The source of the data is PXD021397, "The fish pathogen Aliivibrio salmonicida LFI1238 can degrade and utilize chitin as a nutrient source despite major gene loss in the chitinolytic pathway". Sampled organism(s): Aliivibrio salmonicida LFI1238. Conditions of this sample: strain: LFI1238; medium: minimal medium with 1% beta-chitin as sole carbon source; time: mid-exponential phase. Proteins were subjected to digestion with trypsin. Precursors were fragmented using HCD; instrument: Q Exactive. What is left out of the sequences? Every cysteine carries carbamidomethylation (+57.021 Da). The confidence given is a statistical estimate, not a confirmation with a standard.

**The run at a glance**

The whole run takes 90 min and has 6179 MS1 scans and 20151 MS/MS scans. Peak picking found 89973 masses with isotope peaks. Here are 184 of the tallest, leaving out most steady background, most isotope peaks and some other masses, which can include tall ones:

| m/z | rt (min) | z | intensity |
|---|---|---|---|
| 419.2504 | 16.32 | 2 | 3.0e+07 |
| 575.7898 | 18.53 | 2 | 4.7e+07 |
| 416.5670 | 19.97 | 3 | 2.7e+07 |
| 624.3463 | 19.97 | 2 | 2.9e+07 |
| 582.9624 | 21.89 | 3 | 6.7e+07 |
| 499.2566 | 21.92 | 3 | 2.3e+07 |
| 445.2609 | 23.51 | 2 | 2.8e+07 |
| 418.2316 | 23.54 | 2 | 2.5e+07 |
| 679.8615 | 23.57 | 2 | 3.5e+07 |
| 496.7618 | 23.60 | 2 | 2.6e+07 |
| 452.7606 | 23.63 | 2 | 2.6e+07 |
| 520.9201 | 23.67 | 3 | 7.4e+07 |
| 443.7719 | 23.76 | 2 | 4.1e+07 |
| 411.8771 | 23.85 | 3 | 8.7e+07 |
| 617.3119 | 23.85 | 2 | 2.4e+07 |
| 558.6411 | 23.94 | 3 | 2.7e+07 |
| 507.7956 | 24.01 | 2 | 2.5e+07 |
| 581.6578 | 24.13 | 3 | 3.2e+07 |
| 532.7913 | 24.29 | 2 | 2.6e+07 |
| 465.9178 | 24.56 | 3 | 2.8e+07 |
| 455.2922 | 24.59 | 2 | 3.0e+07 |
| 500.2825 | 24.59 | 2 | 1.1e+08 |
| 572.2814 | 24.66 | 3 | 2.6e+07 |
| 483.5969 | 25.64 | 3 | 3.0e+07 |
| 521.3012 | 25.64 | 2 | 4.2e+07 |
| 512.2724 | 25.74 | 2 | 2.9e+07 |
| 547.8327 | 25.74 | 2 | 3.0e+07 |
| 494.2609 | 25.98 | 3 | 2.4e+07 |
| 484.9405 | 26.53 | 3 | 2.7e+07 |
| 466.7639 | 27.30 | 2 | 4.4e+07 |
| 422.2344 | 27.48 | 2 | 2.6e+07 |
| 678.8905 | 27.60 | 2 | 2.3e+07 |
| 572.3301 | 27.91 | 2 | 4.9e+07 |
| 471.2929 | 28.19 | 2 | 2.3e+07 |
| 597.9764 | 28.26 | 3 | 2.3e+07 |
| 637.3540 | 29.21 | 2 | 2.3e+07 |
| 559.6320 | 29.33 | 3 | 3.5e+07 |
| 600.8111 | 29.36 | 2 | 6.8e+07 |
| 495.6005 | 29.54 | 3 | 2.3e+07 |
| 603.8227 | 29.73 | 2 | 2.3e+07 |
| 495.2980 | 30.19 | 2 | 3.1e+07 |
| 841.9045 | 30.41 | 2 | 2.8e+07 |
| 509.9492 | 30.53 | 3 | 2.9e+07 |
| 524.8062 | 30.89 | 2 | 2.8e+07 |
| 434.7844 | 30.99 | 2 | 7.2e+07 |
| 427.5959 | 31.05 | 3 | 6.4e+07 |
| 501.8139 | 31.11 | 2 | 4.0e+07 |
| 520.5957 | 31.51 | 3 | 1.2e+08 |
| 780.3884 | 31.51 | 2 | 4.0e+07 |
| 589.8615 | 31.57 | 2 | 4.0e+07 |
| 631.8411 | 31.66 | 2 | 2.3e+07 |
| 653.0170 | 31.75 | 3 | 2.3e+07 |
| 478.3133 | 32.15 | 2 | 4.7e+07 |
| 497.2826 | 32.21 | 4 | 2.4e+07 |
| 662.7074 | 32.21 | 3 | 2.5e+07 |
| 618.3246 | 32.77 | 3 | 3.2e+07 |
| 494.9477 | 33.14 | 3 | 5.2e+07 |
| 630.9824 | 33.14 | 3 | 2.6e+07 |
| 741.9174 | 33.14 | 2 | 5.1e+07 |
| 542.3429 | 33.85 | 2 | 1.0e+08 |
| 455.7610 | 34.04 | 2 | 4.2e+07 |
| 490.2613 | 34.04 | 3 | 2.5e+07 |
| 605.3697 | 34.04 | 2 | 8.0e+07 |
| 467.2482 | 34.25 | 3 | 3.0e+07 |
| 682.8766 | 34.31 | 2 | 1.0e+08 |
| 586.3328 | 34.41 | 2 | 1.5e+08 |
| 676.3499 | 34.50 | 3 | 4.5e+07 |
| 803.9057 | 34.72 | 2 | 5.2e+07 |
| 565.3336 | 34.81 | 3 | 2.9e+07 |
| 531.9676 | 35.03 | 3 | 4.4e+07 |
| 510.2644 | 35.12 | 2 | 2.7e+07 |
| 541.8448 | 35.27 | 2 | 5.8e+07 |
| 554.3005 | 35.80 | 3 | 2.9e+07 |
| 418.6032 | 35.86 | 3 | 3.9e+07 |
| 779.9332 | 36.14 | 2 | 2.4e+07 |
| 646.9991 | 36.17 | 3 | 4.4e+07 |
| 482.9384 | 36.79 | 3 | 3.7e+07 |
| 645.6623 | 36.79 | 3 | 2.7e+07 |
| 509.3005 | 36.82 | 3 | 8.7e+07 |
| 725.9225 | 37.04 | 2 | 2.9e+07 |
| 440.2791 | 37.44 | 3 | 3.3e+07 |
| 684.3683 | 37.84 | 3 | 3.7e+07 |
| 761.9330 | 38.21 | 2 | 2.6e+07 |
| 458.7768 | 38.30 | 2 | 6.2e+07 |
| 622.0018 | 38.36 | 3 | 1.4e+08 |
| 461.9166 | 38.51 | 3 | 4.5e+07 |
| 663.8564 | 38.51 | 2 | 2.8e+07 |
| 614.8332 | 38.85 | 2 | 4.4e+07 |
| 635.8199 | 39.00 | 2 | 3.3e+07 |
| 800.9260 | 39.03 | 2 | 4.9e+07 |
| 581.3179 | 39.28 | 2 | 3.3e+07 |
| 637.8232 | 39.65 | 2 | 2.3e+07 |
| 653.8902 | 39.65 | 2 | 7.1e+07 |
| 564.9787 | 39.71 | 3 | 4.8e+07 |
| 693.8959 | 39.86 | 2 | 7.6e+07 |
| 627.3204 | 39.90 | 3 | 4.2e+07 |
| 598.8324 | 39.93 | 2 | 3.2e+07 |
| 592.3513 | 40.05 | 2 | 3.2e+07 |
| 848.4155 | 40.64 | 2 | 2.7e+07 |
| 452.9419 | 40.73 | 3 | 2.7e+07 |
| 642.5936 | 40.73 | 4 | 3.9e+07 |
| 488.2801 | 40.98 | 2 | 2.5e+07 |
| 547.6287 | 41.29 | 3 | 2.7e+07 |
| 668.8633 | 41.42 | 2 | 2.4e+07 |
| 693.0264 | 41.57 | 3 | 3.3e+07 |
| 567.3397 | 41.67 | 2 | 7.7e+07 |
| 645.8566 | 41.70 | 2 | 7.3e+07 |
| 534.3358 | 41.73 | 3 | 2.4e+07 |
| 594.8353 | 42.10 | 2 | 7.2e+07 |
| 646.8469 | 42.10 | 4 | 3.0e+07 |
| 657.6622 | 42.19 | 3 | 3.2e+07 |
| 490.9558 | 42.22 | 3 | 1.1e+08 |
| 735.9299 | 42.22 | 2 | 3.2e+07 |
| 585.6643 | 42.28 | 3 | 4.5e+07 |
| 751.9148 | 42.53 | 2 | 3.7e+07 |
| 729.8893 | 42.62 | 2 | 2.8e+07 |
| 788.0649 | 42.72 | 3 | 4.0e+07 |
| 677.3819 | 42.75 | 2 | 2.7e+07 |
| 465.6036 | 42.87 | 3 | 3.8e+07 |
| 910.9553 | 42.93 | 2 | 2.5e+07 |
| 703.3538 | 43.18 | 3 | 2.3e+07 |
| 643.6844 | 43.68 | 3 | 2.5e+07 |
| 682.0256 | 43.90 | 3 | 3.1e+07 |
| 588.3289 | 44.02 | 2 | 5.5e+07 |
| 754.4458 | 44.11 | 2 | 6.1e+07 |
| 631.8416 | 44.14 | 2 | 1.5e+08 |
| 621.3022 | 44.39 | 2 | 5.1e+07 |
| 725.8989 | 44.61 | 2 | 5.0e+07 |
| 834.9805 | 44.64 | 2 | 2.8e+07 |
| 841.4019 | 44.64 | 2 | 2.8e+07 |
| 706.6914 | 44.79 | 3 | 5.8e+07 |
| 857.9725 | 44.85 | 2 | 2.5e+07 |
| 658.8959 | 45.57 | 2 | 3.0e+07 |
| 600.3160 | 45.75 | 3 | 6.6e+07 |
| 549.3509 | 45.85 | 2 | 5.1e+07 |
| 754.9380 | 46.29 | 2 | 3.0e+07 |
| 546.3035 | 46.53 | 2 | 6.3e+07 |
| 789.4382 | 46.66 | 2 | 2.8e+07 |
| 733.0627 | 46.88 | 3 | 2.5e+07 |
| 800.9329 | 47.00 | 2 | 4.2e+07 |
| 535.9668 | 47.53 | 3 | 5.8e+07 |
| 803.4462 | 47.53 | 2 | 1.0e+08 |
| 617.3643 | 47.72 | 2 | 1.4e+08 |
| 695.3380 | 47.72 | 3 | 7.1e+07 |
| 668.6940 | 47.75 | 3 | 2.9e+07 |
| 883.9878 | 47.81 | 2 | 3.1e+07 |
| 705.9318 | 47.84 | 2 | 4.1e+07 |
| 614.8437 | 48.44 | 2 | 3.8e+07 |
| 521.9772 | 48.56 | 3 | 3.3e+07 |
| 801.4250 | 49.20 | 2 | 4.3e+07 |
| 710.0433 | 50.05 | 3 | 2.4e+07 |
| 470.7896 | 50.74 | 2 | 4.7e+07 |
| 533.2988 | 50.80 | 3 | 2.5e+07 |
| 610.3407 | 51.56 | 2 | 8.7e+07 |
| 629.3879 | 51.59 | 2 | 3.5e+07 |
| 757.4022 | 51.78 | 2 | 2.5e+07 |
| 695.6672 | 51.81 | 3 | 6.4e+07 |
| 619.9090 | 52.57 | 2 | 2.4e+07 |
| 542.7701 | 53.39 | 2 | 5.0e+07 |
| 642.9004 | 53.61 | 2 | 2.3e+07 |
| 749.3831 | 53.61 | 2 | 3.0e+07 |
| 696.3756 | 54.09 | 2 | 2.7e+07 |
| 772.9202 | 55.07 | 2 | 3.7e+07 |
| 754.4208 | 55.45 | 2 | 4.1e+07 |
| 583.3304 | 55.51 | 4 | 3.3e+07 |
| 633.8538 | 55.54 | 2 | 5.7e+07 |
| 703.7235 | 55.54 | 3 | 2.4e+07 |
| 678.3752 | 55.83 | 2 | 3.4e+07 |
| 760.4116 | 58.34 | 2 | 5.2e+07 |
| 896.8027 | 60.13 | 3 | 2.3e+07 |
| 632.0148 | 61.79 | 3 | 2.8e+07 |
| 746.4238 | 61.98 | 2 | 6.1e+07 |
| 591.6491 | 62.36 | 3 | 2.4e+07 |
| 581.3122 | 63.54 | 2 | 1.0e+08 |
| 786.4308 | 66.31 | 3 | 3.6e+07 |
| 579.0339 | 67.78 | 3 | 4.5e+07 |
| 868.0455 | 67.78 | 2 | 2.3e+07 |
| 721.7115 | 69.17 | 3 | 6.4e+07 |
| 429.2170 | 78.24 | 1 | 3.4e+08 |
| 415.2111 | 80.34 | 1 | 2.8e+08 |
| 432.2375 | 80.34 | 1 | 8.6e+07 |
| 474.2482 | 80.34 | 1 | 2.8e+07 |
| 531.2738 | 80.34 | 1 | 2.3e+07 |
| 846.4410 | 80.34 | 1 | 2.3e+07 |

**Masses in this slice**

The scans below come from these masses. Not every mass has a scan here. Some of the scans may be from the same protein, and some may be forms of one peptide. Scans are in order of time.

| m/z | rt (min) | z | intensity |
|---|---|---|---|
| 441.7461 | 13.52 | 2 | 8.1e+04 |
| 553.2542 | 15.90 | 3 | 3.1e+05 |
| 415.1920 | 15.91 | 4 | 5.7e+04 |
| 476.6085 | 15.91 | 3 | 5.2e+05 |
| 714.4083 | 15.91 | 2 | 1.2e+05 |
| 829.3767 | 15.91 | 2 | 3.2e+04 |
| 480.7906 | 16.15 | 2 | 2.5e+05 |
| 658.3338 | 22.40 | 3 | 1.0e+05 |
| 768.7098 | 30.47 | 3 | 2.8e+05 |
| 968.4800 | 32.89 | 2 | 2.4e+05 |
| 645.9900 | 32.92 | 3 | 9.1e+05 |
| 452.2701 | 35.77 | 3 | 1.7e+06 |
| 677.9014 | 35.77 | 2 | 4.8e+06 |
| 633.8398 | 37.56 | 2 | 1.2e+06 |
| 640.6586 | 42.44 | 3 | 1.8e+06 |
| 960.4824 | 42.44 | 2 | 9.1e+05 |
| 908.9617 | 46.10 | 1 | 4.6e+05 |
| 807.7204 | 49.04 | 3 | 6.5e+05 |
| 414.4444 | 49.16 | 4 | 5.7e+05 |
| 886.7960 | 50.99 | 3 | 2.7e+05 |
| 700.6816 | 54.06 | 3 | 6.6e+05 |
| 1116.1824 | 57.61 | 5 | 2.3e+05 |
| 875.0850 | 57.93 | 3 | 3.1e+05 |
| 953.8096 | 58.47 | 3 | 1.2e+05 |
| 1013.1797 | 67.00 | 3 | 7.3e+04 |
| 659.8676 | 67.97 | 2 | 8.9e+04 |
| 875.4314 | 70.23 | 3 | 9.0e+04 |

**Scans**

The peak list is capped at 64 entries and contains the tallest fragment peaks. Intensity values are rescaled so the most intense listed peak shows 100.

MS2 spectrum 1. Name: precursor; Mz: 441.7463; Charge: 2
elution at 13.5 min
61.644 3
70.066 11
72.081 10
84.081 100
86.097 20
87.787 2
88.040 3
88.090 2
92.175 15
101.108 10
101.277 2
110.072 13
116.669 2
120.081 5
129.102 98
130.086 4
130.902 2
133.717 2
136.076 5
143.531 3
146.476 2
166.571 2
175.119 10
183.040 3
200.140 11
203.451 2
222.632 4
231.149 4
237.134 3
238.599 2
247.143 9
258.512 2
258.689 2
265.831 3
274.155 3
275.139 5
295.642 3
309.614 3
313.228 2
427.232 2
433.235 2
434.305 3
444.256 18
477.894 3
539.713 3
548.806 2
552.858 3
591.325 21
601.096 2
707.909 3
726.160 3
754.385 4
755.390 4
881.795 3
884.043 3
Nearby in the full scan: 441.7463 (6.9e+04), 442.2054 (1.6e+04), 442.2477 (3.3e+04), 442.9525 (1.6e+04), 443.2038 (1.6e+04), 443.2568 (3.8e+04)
Assignments:
* 175.119 = y1+
* 444.256 = y4+
* 222.632 = y4++
* 591.325 = y5+
* 754.385 = y6+
* 427.232 = y4-NH3+
* 274.155 = b2-H2O+
* 275.139 = b2-NH3+
* 101.108 = a1+
* 433.235 = precursor-NH3++
* 70.066 = immonium P
* 84.081 = immonium K-NH3
* 120.081 = immonium F
* 136.076 = immonium Y
Possible sequences:
#1 KYFPTAR [98%]

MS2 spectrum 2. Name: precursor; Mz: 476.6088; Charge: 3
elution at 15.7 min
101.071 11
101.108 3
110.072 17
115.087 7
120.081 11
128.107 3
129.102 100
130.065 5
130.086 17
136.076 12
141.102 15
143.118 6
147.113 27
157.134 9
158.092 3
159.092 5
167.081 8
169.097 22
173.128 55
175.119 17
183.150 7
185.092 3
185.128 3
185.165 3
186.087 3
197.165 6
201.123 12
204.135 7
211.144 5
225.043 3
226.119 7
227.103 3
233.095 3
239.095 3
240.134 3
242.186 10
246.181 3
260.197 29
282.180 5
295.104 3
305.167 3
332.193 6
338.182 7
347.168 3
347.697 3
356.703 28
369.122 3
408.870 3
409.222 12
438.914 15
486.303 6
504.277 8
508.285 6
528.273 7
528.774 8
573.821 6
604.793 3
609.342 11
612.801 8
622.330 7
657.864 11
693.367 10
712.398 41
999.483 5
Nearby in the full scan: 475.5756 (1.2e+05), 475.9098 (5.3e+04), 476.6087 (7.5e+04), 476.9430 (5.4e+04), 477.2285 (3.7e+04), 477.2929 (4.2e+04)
Assignments:
* 147.113 = y1+
* 260.197 = y2+
* 573.821 = y10++
* 609.342 = y11++
* 657.864 = y12++
* 438.914 = y12+++
* 211.144 = b2+
* 282.180 = b3+
* 129.102 = y1-H2O+
* 130.086 = y1-NH3+
* 242.186 = y2-H2O+
* 183.150 = a2+
* 101.108 = immonium K
Possible sequences:
#1 LPALSEKDKADLK [90%]

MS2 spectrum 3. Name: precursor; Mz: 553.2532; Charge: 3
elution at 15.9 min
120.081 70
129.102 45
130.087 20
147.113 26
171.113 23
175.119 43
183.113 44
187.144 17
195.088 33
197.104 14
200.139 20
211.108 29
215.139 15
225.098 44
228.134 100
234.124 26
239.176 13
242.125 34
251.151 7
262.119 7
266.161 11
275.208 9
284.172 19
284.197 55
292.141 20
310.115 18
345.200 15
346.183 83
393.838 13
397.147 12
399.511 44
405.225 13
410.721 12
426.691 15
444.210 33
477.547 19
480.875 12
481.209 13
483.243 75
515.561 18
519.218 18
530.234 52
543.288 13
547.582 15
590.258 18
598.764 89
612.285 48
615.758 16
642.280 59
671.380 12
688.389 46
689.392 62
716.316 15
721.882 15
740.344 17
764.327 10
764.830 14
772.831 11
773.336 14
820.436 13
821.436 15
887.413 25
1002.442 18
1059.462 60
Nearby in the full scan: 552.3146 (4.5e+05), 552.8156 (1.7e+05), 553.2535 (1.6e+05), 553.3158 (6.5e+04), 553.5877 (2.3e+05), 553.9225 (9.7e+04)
Assignments:
* 175.119 = y1+
* 346.183 = y3+
* 483.243 = y4+
* 242.125 = y4++
* 612.285 = y5+
* 740.344 = y6+
* 887.413 = y7+
* 444.210 = y7++
* 1002.442 = y8+
* 1059.462 = y9+
* 530.234 = y9++
* 598.764 = y10++
* 642.280 = y11++
* 477.547 = y12+++
* 772.831 = y13++
* 515.561 = y13+++
* 228.134 = b2+
* 764.327 = y13-NH3++
* 211.108 = b2-NH3+
* 200.139 = a2+
* 547.582 = precursor-NH3+++
* 195.088 = internal-HG
* 197.104 = internal-SH-CO
* 225.098 = internal-SH
* 234.124 = internal-NF-CO
* 262.119 = internal-NF
* 310.115 = internal-HGD
* 397.147 = internal-SHGD
* 120.081 = immonium F
* 764.830 = y13-NH3++ M+1
* 773.336 = y13++ M+1
Possible sequences:
#1 LNFSHGDFQEHGNR [99%]

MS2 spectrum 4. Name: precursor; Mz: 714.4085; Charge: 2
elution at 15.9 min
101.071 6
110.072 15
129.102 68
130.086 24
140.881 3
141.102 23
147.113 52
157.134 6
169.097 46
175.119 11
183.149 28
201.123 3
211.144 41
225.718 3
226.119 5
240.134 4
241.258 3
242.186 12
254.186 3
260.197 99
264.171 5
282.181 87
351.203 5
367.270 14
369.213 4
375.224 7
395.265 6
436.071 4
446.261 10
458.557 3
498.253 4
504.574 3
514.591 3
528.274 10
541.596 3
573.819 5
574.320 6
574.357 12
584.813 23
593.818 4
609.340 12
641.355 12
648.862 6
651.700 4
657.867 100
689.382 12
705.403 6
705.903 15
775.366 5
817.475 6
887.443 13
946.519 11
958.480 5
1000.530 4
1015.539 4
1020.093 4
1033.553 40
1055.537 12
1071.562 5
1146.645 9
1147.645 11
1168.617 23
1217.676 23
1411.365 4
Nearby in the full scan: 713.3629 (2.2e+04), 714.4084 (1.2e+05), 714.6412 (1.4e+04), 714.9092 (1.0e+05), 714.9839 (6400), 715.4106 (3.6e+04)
The same neutral mass as scan 2, at another charge and at about the same time. Shared peaks include scan 2's b2+, b3+, y1+, y2+, y10++, y11++ and y12++.
Assignments:
* 147.113 = y1+
* 260.197 = y2+
* 375.224 = y3+
* 446.261 = y4+
* 574.357 = y5+
* 689.382 = y6+
* 817.475 = y7+
* 946.519 = y8+
* 1033.553 = y9+
* 1146.645 = y10+
* 573.819 = y10++
* 1217.676 = y11+
* 609.340 = y11++
* 657.867 = y12++
* 211.144 = b2+
* 282.181 = b3+
* 395.265 = b4+
* 1168.617 = b11+
* 584.813 = b11++
* 641.355 = b12++
* 129.102 = y1-H2O+
* 130.086 = y1-NH3+
* 242.186 = y2-H2O+
* 1015.539 = y9-H2O+
* 648.862 = y12-H2O++
* 264.171 = b3-H2O+
* 183.149 = a2+
* 254.186 = a3+
* 367.270 = a4+
* 705.403 = precursor-H2O++
* 141.102 = internal-PA-CO
* 169.097 = internal-PA
* 201.123 = internal-LS
* 369.213 = internal-PALS
* 498.253 = internal-PALSE
* 574.320 = y10++ M+1
* 1147.645 = y10+ M+1
Possible sequences:
#1 LPALSEKDKADLK [99%]

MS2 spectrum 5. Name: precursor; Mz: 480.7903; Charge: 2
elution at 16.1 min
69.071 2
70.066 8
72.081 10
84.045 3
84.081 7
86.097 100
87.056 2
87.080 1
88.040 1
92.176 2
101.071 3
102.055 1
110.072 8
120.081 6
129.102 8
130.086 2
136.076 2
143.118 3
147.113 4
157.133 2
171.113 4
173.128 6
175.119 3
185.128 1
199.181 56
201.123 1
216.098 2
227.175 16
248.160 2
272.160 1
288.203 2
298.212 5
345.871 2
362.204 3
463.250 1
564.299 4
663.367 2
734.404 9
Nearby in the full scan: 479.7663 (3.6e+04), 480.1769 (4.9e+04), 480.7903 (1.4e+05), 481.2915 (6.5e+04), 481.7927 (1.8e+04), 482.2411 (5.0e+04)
Assignments:
* 147.113 = y1+
* 248.160 = y2+
* 362.204 = y3+
* 463.250 = y4+
* 564.299 = y5+
* 663.367 = y6+
* 734.404 = y7+
* 227.175 = b2+
* 298.212 = b3+
* 129.102 = y1-H2O+
* 130.086 = y1-NH3+
* 199.181 = a2+
* 143.118 = internal-AV-CO
* 157.133 = internal-IA-CO
* 171.113 = internal-AV
* 173.128 = internal-VT-CO
* 185.128 = internal-IA
* 201.123 = internal-VT
* 216.098 = internal-TN
* 272.160 = internal-AVT
* 72.081 = immonium V
* 84.081 = immonium K-NH3
* 86.097 = immonium L/I
* 87.056 = immonium N
Possible sequences:
#1 IIAVTTNTK [99%]

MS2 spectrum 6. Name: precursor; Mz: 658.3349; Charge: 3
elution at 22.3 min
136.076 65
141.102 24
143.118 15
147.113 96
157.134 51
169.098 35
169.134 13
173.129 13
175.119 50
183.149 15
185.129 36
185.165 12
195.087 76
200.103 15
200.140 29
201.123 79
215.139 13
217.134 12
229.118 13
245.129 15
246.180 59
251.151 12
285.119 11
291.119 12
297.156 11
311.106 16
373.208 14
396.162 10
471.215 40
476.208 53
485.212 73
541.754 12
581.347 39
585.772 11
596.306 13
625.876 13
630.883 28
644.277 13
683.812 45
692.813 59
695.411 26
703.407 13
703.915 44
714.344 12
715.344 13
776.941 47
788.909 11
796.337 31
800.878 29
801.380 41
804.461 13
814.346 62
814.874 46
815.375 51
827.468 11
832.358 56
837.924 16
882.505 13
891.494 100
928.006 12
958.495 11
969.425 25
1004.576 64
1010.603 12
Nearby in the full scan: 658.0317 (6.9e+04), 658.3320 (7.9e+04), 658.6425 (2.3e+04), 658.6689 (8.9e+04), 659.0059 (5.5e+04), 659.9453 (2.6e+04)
Assignments:
* 147.113 = y1+
* 246.180 = y2+
* 173.129 = y3++
* 804.461 = y8+
* 891.494 = y9+
* 1004.576 = y10+
* 195.087 = b2+
* 396.162 = b4+
* 644.277 = b6+
* 832.358 = b8+
* 969.425 = b9+
* 485.212 = b9++
* 541.754 = b10++
* 692.813 = b14++
* 814.874 = b16++
* 291.119 = b3-H2O+
* 814.346 = b8-H2O+
* 476.208 = b9-H2O++
* 683.812 = b14-H2O++
* 201.123 = internal-IS
* 217.134 = internal-PF-CO
* 245.129 = internal-PF
* 251.151 = internal-HI
* 815.375 = b16++ M+1
Possible sequences:
#1 HGNSFTSTHISGTGPFVVK [99%]

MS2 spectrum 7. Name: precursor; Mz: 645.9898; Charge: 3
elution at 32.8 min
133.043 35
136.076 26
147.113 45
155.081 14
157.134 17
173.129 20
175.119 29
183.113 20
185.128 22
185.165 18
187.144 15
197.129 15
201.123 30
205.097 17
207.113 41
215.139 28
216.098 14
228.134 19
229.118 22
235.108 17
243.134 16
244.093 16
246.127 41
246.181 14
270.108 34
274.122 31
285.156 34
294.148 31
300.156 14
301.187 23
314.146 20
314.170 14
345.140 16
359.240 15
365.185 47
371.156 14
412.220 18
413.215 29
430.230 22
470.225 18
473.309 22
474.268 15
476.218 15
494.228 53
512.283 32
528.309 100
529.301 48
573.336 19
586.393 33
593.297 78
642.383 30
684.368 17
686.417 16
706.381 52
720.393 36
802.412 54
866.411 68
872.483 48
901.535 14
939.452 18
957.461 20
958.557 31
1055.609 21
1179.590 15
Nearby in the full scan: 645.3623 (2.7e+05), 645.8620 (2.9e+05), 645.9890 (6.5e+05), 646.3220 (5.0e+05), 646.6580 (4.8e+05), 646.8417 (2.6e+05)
Assignments:
* 147.113 = y1+
* 294.148 = y2+
* 365.185 = y3+
* 494.228 = y4+
* 593.297 = y5+
* 706.381 = y6+
* 866.411 = y7+
* 285.156 = b3+
* 413.215 = b4+
* 512.283 = b5+
* 684.368 = b7+
* 957.461 = b10+
* 301.187 = y3-CH4SO+
* 430.230 = y4-CH4SO+
* 476.218 = y4-H2O+
* 529.301 = y5-CH4SO+
* 642.383 = y6-CH4SO+
* 802.412 = y7-CH4SO+
* 939.452 = b10-H2O+
* 244.093 = internal-AGD
* 300.156 = internal-VEA
* 314.146 = internal-GQQ
* 345.140 = internal-TAGD
* 133.043 = immonium C(cam)
Possible sequences:
#1 VGQQVTAGDTLCIVEAM[+15.9949]K [99%]
Further peaks fit a co-eluting peptide: FSPGDTVIVQVK [z=2] - b2+ 235.108, y2+ 246.181, y4+ 473.309, y5+ 586.393, y8+ 901.535, y9+ 958.557, y10+ 1055.609

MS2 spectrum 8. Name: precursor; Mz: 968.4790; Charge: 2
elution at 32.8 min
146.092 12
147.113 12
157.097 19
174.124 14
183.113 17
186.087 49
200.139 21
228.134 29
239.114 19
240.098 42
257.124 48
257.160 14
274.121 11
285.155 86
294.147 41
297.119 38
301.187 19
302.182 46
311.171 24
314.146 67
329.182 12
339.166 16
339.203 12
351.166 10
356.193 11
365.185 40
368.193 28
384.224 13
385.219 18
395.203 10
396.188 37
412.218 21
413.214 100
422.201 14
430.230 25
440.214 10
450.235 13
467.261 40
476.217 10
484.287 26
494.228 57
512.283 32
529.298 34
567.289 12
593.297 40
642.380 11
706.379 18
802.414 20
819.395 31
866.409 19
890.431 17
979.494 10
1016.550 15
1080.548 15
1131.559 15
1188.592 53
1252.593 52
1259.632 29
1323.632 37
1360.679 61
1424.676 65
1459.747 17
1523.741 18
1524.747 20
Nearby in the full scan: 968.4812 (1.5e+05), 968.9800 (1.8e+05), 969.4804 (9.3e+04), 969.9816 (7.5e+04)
Same neutral mass as scan 7, in a different charge state and at about the same time. Shared peaks include scan 7's b5+, y1+, y2+, y3+, y4+, y5+, y6+ and y7+.
Assignments:
* 147.113 = y1+
* 294.147 = y2+
* 365.185 = y3+
* 494.228 = y4+
* 593.297 = y5+
* 706.379 = y6+
* 866.409 = y7+
* 979.494 = y8+
* 1080.548 = y9+
* 1252.593 = y11+
* 1323.632 = y12+
* 1424.676 = y13+
* 1523.741 = y14+
* 890.431 = y16++
* 157.097 = b2+
* 285.155 = b3+
* 413.214 = b4+
* 512.283 = b5+
* 301.187 = y3-CH4SO+
* 430.230 = y4-CH4SO+
* 476.217 = y4-H2O+
* 529.298 = y5-CH4SO+
* 642.380 = y6-CH4SO+
* 802.414 = y7-CH4SO+
* 1016.550 = y9-CH4SO+
* 1188.592 = y11-CH4SO+
* 1259.632 = y12-CH4SO+
* 1360.679 = y13-CH4SO+
* 1459.747 = y14-CH4SO+
* 395.203 = b4-H2O+
* 396.188 = b4-NH3+
* 257.160 = a3+
* 385.219 = a4+
* 484.287 = a5+
* 186.087 = internal-GQ
* 200.139 = internal-QV-CO
* 228.134 = internal-QV
* 257.124 = internal-QQ
* 274.121 = internal-LC
* 311.171 = internal-QVT-H2O
* 314.146 = internal-GQQ
* 329.182 = internal-QVT
* 356.193 = internal-QQV
* 1524.747 = y14+ M+1
Possible sequences:
#1 VGQQVTAGDTLCIVEAM[+15.9949]K [99%]

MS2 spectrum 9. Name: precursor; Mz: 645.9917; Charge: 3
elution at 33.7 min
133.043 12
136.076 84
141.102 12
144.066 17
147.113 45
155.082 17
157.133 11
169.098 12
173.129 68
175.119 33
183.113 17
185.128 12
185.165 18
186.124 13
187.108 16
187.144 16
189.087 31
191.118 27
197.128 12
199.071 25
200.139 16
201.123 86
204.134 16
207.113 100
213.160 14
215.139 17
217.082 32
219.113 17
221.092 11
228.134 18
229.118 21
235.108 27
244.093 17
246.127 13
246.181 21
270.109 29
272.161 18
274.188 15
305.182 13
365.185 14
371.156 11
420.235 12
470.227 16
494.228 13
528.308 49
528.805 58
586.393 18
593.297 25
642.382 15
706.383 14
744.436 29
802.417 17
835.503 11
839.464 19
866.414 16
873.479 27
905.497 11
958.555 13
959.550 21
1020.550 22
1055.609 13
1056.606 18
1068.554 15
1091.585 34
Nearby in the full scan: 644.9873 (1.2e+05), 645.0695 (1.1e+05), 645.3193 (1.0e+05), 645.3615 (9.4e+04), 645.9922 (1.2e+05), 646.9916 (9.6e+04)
Same precursor as scan 7. Recurring here: that scan's y1+, y3+, y4+, y5+, y6+ and y7+.
Assignments:
* 147.113 = y1+
* 365.185 = y3+
* 494.228 = y4+
* 593.297 = y5+
* 706.383 = y6+
* 866.414 = y7+
* 642.382 = y6-CH4SO+
* 802.417 = y7-CH4SO+
* 133.043 = immonium C(cam)
Possible sequences:
#1 VGQQVTAGDTLCIVEAM[+15.9949]K [90%]

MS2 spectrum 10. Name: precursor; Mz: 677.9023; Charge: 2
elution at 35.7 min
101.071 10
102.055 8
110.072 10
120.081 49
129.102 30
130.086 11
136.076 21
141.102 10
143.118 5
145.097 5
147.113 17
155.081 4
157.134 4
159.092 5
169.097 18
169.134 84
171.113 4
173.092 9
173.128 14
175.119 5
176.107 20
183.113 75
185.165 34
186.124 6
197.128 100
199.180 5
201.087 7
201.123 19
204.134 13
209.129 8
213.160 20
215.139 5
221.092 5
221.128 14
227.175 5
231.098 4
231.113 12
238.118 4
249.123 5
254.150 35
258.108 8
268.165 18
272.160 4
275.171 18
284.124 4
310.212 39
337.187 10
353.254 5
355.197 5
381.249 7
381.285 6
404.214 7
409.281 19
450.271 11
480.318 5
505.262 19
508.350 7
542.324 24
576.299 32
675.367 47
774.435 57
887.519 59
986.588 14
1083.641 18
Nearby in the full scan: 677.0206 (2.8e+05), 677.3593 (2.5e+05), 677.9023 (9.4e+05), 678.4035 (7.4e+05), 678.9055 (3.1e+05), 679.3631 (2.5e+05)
Assignments:
* 147.113 = y1+
* 204.134 = y2+
* 275.171 = y3+
* 404.214 = y4+
* 505.262 = y5+
* 576.299 = y6+
* 675.367 = y7+
* 774.435 = y8+
* 887.519 = y9+
* 986.588 = y10+
* 1083.641 = y11+
* 542.324 = y11++
* 201.123 = b2+
* 272.160 = b3+
* 129.102 = y1-H2O+
* 130.086 = y1-NH3+
* 186.124 = y2-H2O+
* 183.113 = b2-H2O+
* 254.150 = b3-H2O+
* 450.271 = b5-H2O+
* 173.128 = a2+
* 141.102 = internal-AP-CO
* 143.118 = internal-VA-CO
* 145.097 = internal-AT-CO
* 155.081 = internal-AT-H2O
* 169.097 = internal-AP
* 169.134 = internal-PV-CO
* 171.113 = internal-VA
* 173.092 = internal-AT
* 185.165 = internal-VI-CO
* 197.128 = internal-PV
* 201.087 = internal-EA
* 213.160 = internal-VI
* 231.098 = internal-TE
* 258.108 = internal-EAG
* 268.165 = internal-APV
* 310.212 = internal-PVI
* 355.197 = internal-SAPV
* 381.249 = internal-APVI
* 409.281 = internal-PVIV
* 508.350 = internal-PVIVV
* 102.055 = immonium E
Possible sequences:
#1 LSAPVIVVATEAGK [99%]

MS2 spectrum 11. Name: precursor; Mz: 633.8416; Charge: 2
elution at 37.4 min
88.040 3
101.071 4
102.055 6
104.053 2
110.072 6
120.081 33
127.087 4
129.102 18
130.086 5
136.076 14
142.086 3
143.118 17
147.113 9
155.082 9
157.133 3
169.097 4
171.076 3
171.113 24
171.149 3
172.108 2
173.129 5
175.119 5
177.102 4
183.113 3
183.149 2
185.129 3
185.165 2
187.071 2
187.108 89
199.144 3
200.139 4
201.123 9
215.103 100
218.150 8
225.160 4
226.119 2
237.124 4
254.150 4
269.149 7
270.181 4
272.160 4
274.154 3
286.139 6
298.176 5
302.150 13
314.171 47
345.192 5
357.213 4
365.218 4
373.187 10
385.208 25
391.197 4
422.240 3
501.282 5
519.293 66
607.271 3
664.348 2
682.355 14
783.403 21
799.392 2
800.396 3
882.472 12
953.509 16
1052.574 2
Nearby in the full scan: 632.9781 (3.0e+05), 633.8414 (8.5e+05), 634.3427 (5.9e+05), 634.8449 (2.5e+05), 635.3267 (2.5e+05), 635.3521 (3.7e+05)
Assignments:
* 147.113 = y1+
* 218.150 = y2+
* 365.218 = y3+
* 422.240 = y4+
* 519.293 = y5+
* 682.355 = y6+
* 783.403 = y7+
* 882.472 = y8+
* 953.509 = y9+
* 1052.574 = y10+
* 215.103 = b2+
* 314.171 = b3+
* 385.208 = b4+
* 129.102 = y1-H2O+
* 130.086 = y1-NH3+
* 200.139 = y2-H2O+
* 201.123 = y2-NH3+
* 88.040 = a1+
* 187.108 = a2+
* 357.213 = a4+
* 127.087 = internal-PG-CO
* 143.118 = internal-VA-CO
* 155.082 = internal-PG
* 171.113 = internal-VA
* 171.149 = internal-VV-CO
* 199.144 = internal-VV
* 254.150 = internal-AVT-H2O
* 270.181 = internal-VVA
* 272.160 = internal-AVT
* 302.150 = internal-PGF
* 373.187 = internal-PGFA
* 120.081 = immonium F
* 136.076 = immonium Y
Possible sequences:
#1 DVVAVTYPGFAK [99%]

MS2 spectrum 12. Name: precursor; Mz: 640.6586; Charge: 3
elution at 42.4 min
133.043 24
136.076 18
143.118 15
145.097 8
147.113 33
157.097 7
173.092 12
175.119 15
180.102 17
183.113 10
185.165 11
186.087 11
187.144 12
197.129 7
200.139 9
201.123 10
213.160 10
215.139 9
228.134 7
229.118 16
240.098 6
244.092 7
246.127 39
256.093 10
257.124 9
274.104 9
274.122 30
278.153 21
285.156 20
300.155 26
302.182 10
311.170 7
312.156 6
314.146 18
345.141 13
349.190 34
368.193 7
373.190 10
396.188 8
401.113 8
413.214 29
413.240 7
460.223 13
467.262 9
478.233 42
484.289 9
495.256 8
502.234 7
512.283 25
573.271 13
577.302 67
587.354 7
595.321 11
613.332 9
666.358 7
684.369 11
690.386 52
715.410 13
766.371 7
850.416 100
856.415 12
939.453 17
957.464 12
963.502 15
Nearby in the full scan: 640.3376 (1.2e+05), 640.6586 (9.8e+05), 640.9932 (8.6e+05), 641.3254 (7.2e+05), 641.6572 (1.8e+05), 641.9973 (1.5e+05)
Compared with scan 8, the neutral mass is about 15.99 Da lighter. Shared peaks include that scan's b2+, b3+, b4+, b5+ and y1+. Moved by the same mass: that scan's y2+ to 278.153, y3+ to 349.190, y4+ to 478.233, y5+ to 577.302, y6+ to 690.386.
Assignments:
* 147.113 = y1+
* 278.153 = y2+
* 349.190 = y3+
* 478.233 = y4+
* 577.302 = y5+
* 690.386 = y6+
* 850.416 = y7+
* 963.502 = y8+
* 157.097 = b2+
* 285.156 = b3+
* 413.214 = b4+
* 512.283 = b5+
* 613.332 = b6+
* 684.369 = b7+
* 856.415 = b9+
* 957.464 = b10+
* 460.223 = y4-H2O+
* 396.188 = b4-NH3+
* 495.256 = b5-NH3+
* 595.321 = b6-H2O+
* 666.358 = b7-H2O+
* 939.453 = b10-H2O+
* 484.289 = a5+
* 145.097 = internal-TA-CO
* 173.092 = internal-TA
* 183.113 = internal-VT-H2O
* 185.165 = internal-IV-CO
* 186.087 = internal-GQ
* 187.144 = internal-TL-CO
* 197.129 = internal-TL-H2O
* 200.139 = internal-QV-CO
* 201.123 = internal-VT
* 213.160 = internal-IV
* 215.139 = internal-TL
* 228.134 = internal-QV
* 229.118 = internal-VE
* 244.092 = internal-AGD
* 246.127 = internal-LC-CO
* 256.093 = internal-GDT-H2O
* 257.124 = internal-QQ
* 274.104 = internal-GDT
* 274.122 = internal-LC
* 300.155 = internal-VEA
* 314.146 = internal-GQQ
* 345.141 = internal-TAGD
* 373.190 = internal-CIV
* 413.240 = internal-IVEA
* 502.234 = internal-CIVE
* 133.043 = immonium C(cam)
Possible sequences:
#1 VGQQVTAGDTLCIVEAMK [99%]

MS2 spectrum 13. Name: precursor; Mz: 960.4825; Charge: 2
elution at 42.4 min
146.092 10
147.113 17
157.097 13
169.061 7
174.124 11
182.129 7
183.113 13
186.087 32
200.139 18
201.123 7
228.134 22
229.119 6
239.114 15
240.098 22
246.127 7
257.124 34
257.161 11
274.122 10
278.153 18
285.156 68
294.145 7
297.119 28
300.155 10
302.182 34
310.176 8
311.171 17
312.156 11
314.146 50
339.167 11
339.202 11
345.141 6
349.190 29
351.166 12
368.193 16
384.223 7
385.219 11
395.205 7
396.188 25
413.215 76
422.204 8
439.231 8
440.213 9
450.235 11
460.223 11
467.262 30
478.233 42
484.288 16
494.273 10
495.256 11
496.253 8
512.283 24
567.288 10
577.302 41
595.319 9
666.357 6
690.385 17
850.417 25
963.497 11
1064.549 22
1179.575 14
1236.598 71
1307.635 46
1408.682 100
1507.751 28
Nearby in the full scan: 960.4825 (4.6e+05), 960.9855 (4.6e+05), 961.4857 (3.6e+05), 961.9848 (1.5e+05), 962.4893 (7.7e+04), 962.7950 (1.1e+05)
The same neutral mass as scan 12, at another charge and at about the same time. The peaks in common include that scan's y1+, y2+, y3+, y4+, y5+, y6+, y7+ and y8+.
Assignments:
* 147.113 = y1+
* 278.153 = y2+
* 349.190 = y3+
* 478.233 = y4+
* 577.302 = y5+
* 690.385 = y6+
* 850.417 = y7+
* 963.497 = y8+
* 1064.549 = y9+
* 1179.575 = y10+
* 1236.598 = y11+
* 1307.635 = y12+
* 1408.682 = y13+
* 1507.751 = y14+
* 157.097 = b2+
* 285.156 = b3+
* 413.215 = b4+
* 512.283 = b5+
* 460.223 = y4-H2O+
* 395.205 = b4-H2O+
* 396.188 = b4-NH3+
* 494.273 = b5-H2O+
* 495.256 = b5-NH3+
* 595.319 = b6-H2O+
* 666.357 = b7-H2O+
* 257.161 = a3+
* 385.219 = a4+
* 484.288 = a5+
* 183.113 = internal-VT-H2O
* 186.087 = internal-GQ
* 200.139 = internal-QV-CO
* 201.123 = internal-VT
* 228.134 = internal-QV
* 229.119 = internal-VE
* 246.127 = internal-LC-CO
* 257.124 = internal-QQ
* 274.122 = internal-LC
* 300.155 = internal-VEA
* 314.146 = internal-GQQ
* 345.141 = internal-TAGD
Possible sequences:
#1 VGQQVTAGDTLCIVEAMK [99%]

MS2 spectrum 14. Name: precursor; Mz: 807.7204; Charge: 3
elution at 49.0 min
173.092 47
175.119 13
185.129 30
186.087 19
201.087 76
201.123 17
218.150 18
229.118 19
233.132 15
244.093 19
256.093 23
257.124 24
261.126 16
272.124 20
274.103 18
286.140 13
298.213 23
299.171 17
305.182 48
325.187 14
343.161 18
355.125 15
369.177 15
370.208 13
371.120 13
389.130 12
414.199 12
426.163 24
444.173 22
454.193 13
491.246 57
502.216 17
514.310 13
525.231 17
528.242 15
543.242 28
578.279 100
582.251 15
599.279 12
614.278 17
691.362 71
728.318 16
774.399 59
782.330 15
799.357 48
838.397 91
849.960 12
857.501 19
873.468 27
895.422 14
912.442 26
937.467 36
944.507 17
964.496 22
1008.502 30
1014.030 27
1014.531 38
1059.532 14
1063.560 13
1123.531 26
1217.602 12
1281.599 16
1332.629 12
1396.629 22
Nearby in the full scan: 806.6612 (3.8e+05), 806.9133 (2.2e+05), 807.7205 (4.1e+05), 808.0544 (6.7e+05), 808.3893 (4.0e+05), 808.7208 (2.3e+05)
Assignments:
* 218.150 = y2+
* 305.182 = y3+
* 491.246 = y5+
* 578.279 = y6+
* 691.362 = y7+
* 838.397 = y8+
* 937.467 = y9+
* 1008.502 = y10+
* 1123.531 = y11+
* 1281.599 = y13+
* 1396.629 = y14+
* 201.087 = b2+
* 272.124 = b3+
* 444.173 = b5+
* 543.242 = b6+
* 614.278 = b7+
* 728.318 = b8+
* 799.357 = b9+
* 912.442 = b10+
* 201.123 = y2-NH3+
* 774.399 = y8-CH4SO+
* 873.468 = y9-CH4SO+
* 944.507 = y10-CH4SO+
* 1059.532 = y11-CH4SO+
* 1217.602 = y13-CH4SO+
* 1332.629 = y14-CH4SO+
* 426.163 = b5-H2O+
* 525.231 = b6-H2O+
* 782.330 = b9-NH3+
* 895.422 = b10-NH3+
* 173.092 = a2+
* 185.129 = internal-AI
* 186.087 = internal-AN
* 229.118 = internal-LD
* 233.132 = internal-M[+15.9949]L-CO
* 244.093 = internal-AGD
* 256.093 = internal-DGT-H2O
* 257.124 = internal-ANA
* 261.126 = internal-M[+15.9949]L
* 274.103 = internal-DGT
* 286.140 = internal-DVA
* 298.213 = internal-AIL
* 299.171 = internal-NAI
* 343.161 = internal-AGDV
* 370.208 = internal-ANAI
* 389.130 = internal-DGTD
Possible sequences:
#1 AEAGDVANAILDGTDAVM[+15.9949]LSGESAK [99%]

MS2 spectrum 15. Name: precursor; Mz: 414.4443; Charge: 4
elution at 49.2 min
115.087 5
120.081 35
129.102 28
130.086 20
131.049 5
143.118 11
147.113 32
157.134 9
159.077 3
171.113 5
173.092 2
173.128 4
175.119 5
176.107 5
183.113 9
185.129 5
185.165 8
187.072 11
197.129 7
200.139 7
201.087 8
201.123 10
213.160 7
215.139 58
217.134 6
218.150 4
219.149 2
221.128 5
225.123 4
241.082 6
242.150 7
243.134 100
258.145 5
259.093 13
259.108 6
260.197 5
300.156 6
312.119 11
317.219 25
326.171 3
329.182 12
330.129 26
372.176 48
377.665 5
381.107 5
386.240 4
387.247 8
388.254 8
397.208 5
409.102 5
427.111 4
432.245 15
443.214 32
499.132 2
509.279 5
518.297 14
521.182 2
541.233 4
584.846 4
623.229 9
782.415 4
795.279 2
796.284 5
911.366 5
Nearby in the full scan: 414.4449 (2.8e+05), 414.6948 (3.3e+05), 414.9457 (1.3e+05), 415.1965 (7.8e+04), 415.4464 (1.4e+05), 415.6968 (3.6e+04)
Assignments: nothing assigned
Possible sequences: none found

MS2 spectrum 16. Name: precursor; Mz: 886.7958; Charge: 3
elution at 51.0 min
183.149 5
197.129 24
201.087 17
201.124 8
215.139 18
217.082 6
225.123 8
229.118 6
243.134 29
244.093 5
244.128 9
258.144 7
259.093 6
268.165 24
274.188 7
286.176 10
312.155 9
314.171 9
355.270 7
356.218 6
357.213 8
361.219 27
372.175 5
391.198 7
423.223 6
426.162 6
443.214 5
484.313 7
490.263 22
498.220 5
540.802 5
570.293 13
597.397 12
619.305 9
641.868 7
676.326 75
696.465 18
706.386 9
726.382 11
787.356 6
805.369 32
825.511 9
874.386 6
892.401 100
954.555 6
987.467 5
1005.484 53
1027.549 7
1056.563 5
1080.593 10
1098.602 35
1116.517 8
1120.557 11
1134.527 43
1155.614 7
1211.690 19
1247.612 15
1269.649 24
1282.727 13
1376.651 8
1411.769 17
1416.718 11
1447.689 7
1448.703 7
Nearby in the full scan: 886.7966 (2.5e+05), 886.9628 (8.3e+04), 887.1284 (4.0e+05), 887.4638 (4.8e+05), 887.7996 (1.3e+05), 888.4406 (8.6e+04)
Assignments:
* 274.188 = y2+
* 361.219 = y3+
* 490.263 = y4+
* 619.305 = y5+
* 676.326 = y6+
* 805.369 = y7+
* 892.401 = y8+
* 1005.484 = y9+
* 1134.527 = y10+
* 1247.612 = y11+
* 1376.651 = y12+
* 1447.689 = y13+
* 355.270 = b3+
* 484.313 = b4+
* 597.397 = b5+
* 696.465 = b6+
* 825.511 = b7+
* 954.555 = b8+
* 1098.602 = b10+
* 1211.690 = b11+
* 1282.727 = b12+
* 641.868 = b12++
* 1411.769 = b13+
* 706.386 = b13++
* 787.356 = y7-H2O+
* 874.386 = y8-H2O+
* 987.467 = y9-H2O+
* 1116.517 = y10-H2O+
* 1080.593 = b10-H2O+
* 540.802 = b10-H2O++
* 201.087 = internal-AE
* 201.124 = internal-IS
* 217.082 = internal-ES
* 225.123 = internal-IE-H2O
* 229.118 = internal-VE
* 243.134 = internal-IE
* 258.144 = internal-SGI
* 259.093 = internal-EE
* 314.171 = internal-IAE
* 356.218 = internal-LIE
* 372.175 = internal-ELE
* 443.214 = internal-AELE
* 1448.703 = y13+ M+1
Possible sequences:
#1 KLIELVEESGIAELEISEGEESVR [99%]
Further peaks fit a co-eluting peptide: ITAAFGGGASTIGVFFEK [z=2] - b2+ 215.139, b3+ 286.176, b4+ 357.213, y3+ 423.223, y4+ 570.293, y6+ 726.382, y9+ 1027.549, y13+ 1269.649, y14+ 1416.718

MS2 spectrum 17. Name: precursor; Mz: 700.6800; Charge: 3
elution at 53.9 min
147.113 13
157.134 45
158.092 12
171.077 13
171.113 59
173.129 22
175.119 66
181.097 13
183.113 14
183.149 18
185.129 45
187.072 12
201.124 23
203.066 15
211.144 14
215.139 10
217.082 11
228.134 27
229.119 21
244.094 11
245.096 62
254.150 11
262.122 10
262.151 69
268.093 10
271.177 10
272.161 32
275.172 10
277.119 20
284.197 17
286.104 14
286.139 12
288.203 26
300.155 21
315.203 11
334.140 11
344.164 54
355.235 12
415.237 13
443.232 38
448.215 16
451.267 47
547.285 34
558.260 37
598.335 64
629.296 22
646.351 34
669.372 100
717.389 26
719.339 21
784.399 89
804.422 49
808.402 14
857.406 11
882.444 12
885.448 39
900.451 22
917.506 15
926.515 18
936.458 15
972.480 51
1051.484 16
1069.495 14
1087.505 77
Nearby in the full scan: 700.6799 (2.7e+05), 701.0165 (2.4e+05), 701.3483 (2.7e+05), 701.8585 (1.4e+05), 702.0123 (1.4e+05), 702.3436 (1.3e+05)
Assignments:
* 175.119 = y1+
* 288.203 = y2+
* 451.267 = y3+
* 598.335 = y4+
* 669.372 = y5+
* 784.399 = y6+
* 885.448 = y7+
* 443.232 = y7++
* 972.480 = y8+
* 1087.505 = y9+
* 171.113 = b2+
* 272.161 = b3+
* 900.451 = b9+
* 158.092 = y1-NH3+
* 271.177 = y2-NH3+
* 1069.495 = y9-H2O+
* 857.406 = y15-H2O++
* 254.150 = b3-H2O+
* 882.444 = b9-H2O+
* 157.134 = internal-AI-CO
* 185.129 = internal-AI
* 187.072 = internal-DA
* 201.124 = internal-ID-CO
* 203.066 = internal-DS
* 215.139 = internal-IT
* 217.082 = internal-TD
* 229.119 = internal-ID
* 245.096 = internal-PM[+15.9949]
* 286.139 = internal-VDA
* 300.155 = internal-DAI
* 334.140 = internal-DAF
* 344.164 = internal-PM[+15.9949]V
* 558.260 = internal-PM[+15.9949]VVD
* 629.296 = internal-PM[+15.9949]VVDA
Possible sequences:
#1 GITPM[+15.9949]VVDAIDSTDAFYLR [99%]

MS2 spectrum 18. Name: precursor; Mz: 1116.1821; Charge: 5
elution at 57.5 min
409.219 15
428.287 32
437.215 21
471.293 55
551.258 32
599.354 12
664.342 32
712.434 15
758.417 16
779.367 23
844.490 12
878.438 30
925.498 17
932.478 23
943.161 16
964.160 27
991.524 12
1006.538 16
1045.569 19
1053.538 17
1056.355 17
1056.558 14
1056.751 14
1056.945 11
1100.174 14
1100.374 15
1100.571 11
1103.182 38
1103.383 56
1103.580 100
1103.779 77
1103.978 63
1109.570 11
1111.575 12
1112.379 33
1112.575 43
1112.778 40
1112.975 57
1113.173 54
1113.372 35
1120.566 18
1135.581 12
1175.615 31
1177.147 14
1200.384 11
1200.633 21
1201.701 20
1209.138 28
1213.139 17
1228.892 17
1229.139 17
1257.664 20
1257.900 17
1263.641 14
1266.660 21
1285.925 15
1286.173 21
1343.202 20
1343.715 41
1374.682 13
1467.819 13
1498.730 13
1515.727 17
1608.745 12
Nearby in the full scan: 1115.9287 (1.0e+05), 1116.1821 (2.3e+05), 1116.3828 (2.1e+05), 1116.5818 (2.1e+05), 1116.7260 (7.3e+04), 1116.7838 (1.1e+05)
Assignments: nothing assigned
Possible sequences: not identified

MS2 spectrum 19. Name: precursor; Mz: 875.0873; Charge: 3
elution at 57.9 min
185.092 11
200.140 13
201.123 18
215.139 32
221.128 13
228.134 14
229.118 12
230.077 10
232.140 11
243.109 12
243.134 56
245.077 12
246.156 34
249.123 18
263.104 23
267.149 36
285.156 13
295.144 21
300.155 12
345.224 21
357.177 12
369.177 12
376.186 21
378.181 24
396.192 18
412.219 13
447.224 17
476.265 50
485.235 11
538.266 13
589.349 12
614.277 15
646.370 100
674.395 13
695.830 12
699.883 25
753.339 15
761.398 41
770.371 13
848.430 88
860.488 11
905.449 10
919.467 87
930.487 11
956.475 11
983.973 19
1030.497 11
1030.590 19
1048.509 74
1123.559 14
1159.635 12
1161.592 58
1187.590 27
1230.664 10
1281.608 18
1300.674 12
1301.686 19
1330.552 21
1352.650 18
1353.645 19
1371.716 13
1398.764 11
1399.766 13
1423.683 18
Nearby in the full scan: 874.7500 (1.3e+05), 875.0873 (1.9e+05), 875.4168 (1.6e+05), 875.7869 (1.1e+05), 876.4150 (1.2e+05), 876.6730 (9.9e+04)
Assignments:
* 246.156 = y2+
* 345.224 = y3+
* 476.265 = y4+
* 589.349 = y5+
* 646.370 = y6+
* 761.398 = y7+
* 848.430 = y8+
* 919.467 = y9+
* 1048.509 = y10+
* 1161.592 = y11+
* 243.134 = b2+
* 357.177 = b3+
* 485.235 = b4+
* 614.277 = b5+
* 770.371 = b7+
* 1030.497 = y10-H2O+
* 753.339 = b7-NH3+
* 1330.552 = b12-H2O+
* 215.139 = a2+
* 201.123 = internal-SI
* 230.077 = internal-DN
* 243.109 = internal-NQ
* 263.104 = internal-FD
Possible sequences:
#1 IENQEGVDNFDSILEASDGIMVAR with an M+1 precursor [99%]

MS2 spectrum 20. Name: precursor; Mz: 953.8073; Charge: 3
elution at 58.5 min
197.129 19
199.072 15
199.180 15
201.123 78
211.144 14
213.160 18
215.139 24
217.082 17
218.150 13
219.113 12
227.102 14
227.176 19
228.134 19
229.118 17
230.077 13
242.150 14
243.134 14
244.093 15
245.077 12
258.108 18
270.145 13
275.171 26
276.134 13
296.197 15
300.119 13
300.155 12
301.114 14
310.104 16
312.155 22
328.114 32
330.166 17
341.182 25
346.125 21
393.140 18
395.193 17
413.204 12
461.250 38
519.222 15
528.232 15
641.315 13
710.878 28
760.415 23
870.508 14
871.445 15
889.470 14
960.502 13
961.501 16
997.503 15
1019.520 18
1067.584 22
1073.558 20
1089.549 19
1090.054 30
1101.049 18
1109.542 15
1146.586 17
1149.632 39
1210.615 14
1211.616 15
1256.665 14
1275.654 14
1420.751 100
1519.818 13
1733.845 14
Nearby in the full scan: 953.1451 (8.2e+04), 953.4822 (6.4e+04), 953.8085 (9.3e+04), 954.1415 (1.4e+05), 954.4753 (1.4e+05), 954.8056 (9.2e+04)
Assignments:
* 218.150 = y2+
* 275.171 = y3+
* 461.250 = y4+
* 1073.558 = y9+
* 1210.615 = y10+
* 1420.751 = y12+
* 710.878 = y12++
* 1519.818 = y13+
* 760.415 = y13++
* 1019.520 = y18++
* 1101.049 = y19++
* 201.123 = b2+
* 330.166 = b3+
* 312.155 = b3-H2O+
* 528.232 = b5-H2O+
* 641.315 = b6-H2O+
* 258.108 = internal-DAA
* 301.114 = internal-NDA
* 328.114 = internal-EDT-H2O
* 346.125 = internal-EDT
* 393.140 = internal-YND
* 1211.616 = y10+ M+1
Possible sequences:
#1 TVEDTLYNDAAFVPLHWQNLAWGAK [90%]

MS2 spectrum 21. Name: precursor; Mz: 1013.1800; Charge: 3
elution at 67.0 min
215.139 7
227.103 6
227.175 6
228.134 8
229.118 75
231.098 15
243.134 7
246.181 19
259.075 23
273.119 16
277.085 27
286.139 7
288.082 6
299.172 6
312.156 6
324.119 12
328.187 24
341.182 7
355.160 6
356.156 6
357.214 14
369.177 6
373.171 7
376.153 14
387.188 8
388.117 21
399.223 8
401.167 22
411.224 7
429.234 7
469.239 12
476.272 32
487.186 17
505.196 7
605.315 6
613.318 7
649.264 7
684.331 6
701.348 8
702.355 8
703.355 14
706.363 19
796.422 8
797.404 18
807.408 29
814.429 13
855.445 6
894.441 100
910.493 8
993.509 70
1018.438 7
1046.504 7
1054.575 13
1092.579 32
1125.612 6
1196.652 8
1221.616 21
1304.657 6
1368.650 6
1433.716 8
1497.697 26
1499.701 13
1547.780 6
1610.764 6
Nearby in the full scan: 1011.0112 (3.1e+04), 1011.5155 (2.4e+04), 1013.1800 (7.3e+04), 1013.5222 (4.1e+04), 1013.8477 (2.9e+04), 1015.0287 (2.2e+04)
Assignments:
* 246.181 = y2+
* 476.272 = y4+
* 605.315 = y5+
* 706.363 = y6+
* 807.408 = y7+
* 894.441 = y8+
* 993.509 = y9+
* 1092.579 = y10+
* 1221.616 = y11+
* 1368.650 = y12+
* 1497.697 = y13+
* 1304.657 = y24++
* 229.118 = b2+
* 328.187 = b3+
* 429.234 = b4+
* 701.348 = b7+
* 814.429 = b8+
* 357.214 = y3-H2O+
* 1046.504 = y19-H2O++
* 411.224 = b4-H2O+
* 796.422 = b8-H2O+
* 797.404 = b8-NH3+
* 910.493 = b9-NH3+
* 215.139 = internal-TI
* 227.175 = internal-IL
* 231.098 = internal-TE
* 243.134 = internal-IE
* 259.075 = internal-EM[+15.9949]-H2O
* 273.119 = internal-TGN
* 277.085 = internal-EM[+15.9949]
* 286.139 = internal-DGL
* 288.082 = internal-DDG
* 376.153 = internal-M[+15.9949]EV
* 399.223 = internal-DGLI
* 401.167 = internal-DDGL
* 505.196 = internal-EM[+15.9949]EV
* 702.355 = b7+ M+1
Possible sequences:
#1 DLVTGNTILVDDGLIEM[+15.9949]EVVSTTETEVK with an M+1 precursor [99%]

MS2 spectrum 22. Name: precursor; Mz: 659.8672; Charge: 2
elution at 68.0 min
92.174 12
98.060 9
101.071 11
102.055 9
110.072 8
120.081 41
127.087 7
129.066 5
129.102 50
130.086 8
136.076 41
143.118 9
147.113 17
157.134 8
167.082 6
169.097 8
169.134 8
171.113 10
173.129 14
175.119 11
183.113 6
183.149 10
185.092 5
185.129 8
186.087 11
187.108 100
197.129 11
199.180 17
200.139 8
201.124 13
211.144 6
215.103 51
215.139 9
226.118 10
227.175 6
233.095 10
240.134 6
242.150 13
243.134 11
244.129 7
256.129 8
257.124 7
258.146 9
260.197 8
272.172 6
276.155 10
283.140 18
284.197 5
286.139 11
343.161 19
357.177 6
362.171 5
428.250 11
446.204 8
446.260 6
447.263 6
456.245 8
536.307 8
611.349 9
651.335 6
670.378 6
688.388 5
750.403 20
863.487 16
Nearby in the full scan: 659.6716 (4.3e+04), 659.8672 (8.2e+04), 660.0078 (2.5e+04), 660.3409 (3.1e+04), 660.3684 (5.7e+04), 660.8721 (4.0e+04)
Assignments:
* 147.113 = y1+
* 276.155 = y2+
* 536.307 = y4+
* 651.335 = y5+
* 750.403 = y6+
* 863.487 = y7+
* 215.103 = b2+
* 286.139 = b3+
* 343.161 = b4+
* 456.245 = b5+
* 129.102 = y1-H2O+
* 130.086 = y1-NH3+
* 187.108 = a2+
* 258.146 = a3+
* 428.250 = a5+
* 242.150 = internal-AGL
* 284.197 = internal-GLI
* 362.171 = internal-VDF
* 102.055 = immonium E
* 120.081 = immonium F
Possible sequences:
#1 DVAGLIVDFIEK [99%]

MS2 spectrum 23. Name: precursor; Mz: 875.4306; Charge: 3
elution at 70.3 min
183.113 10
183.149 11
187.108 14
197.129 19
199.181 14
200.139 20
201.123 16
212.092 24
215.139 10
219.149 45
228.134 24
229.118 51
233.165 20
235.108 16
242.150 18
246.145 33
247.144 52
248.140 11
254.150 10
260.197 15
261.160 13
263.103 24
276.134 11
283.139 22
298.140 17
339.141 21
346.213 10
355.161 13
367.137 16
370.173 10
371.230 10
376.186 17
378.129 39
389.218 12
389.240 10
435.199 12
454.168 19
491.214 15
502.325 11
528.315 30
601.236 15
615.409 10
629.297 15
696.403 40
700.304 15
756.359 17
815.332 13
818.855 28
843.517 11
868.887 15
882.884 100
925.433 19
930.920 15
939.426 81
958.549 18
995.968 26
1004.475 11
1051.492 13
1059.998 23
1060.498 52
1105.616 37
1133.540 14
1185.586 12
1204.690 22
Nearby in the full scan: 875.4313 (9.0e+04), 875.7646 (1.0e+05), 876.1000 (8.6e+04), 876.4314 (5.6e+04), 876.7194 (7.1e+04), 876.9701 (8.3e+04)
Assignments:
* 246.145 = y2+
* 367.137 = b4+
* 454.168 = b5+
* 601.236 = b6+
* 700.304 = b7+
* 815.332 = b8+
* 818.855 = b14++
* 882.884 = b15++
* 939.426 = b16++
* 995.968 = b17++
* 1059.998 = b18++
* 1133.540 = b19++
* 228.134 = y2-H2O+
* 229.118 = y2-NH3+
* 930.920 = b16-NH3++
* 1051.492 = b18-NH3++
* 339.141 = a4+
* 355.161 = internal-PEQ
* 389.218 = internal-IQF
* 491.214 = internal-VDFE
* 1060.498 = b18++ M+1
Possible sequences:
#1 GGDHSFVDFERYPEQIIQFLNL [99%]

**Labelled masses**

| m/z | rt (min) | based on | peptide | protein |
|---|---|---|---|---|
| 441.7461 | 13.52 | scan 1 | KYFPTAR | pykF |
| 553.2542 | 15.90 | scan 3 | LNFSHGDFQEHGNR | pykF |
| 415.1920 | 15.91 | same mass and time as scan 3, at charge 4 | LNFSHGDFQEHGNR | pykF |
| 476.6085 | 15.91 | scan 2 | LPALSEKDKADLK | pykF |
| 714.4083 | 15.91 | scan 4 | LPALSEKDKADLK | pykF |
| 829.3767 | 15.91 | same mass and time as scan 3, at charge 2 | LNFSHGDFQEHGNR | pykF |
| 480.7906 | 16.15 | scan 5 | IIAVTTNTK | pykF |
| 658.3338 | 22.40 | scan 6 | HGNSFTSTHISGTGPFVVK | Transport protein, extracellular solute-binding protein (B6EP54) |
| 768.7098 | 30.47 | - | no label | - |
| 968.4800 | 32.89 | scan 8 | VGQQVTAGDTLCIVEAM[+15.9949]K | accB |
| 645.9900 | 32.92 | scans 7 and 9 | VGQQVTAGDTLCIVEAM[+15.9949]K | accB |
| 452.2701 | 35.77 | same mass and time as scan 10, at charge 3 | LSAPVIVVATEAGK | pykF |
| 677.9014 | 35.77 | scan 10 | LSAPVIVVATEAGK | pykF |
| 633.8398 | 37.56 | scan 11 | DVVAVTYPGFAK | pykF |
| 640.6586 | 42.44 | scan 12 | VGQQVTAGDTLCIVEAMK | accB |
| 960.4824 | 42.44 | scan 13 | VGQQVTAGDTLCIVEAMK | accB |
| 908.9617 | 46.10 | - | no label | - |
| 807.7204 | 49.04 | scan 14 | AEAGDVANAILDGTDAVM[+15.9949]LSGESAK | pykF |
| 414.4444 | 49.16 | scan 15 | no label | - |
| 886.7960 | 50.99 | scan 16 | KLIELVEESGIAELEISEGEESVR | accB |
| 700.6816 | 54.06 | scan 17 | GITPM[+15.9949]VVDAIDSTDAFYLR | pykF |
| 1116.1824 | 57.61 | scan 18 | no label | - |
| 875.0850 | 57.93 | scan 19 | IENQEGVDNFDSILEASDGIMVAR with an M+1 precursor | pykF |
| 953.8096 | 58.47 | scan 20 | TVEDTLYNDAAFVPLHWQNLAWGAK | Transport protein, extracellular solute-binding protein (B6EP54) |
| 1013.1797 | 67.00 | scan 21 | DLVTGNTILVDDGLIEM[+15.9949]EVVSTTETEVK with an M+1 precursor | pykF |
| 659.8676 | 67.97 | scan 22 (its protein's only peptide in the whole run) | DVAGLIVDFIEK | rimK (rests on one peptide) |
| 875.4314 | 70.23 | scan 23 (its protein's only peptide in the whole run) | GGDHSFVDFERYPEQIIQFLNL | Esterase YqiA (B6ELZ2) (rests on one peptide) |

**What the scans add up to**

- Scans 1, 2, 3, 4, 5, 10, 11, 14, 17, 19 and 21: 10 peptides of Pyruvate kinase (pykF, B6EM22). These scans cover residues 33-46, 104-143, 167-179, 221-244, 293-317, 369-382, 389-404 and 414-432 of its 470 residues.
- Scans 6 and 20: 2 peptides of Transport protein, extracellular solute-binding protein (VSAL_I0095, B6EP54). These scans cover residues 177-195 and 470-494 of its 517 residues.
- Scans 7, 8, 9, 12, 13 and 16: 2 peptides of Biotin carboxyl carrier protein of acetyl-CoA carboxylase (accB, B6ENA1). These scans cover residues 8-31 and 100-117 of its 151 residues.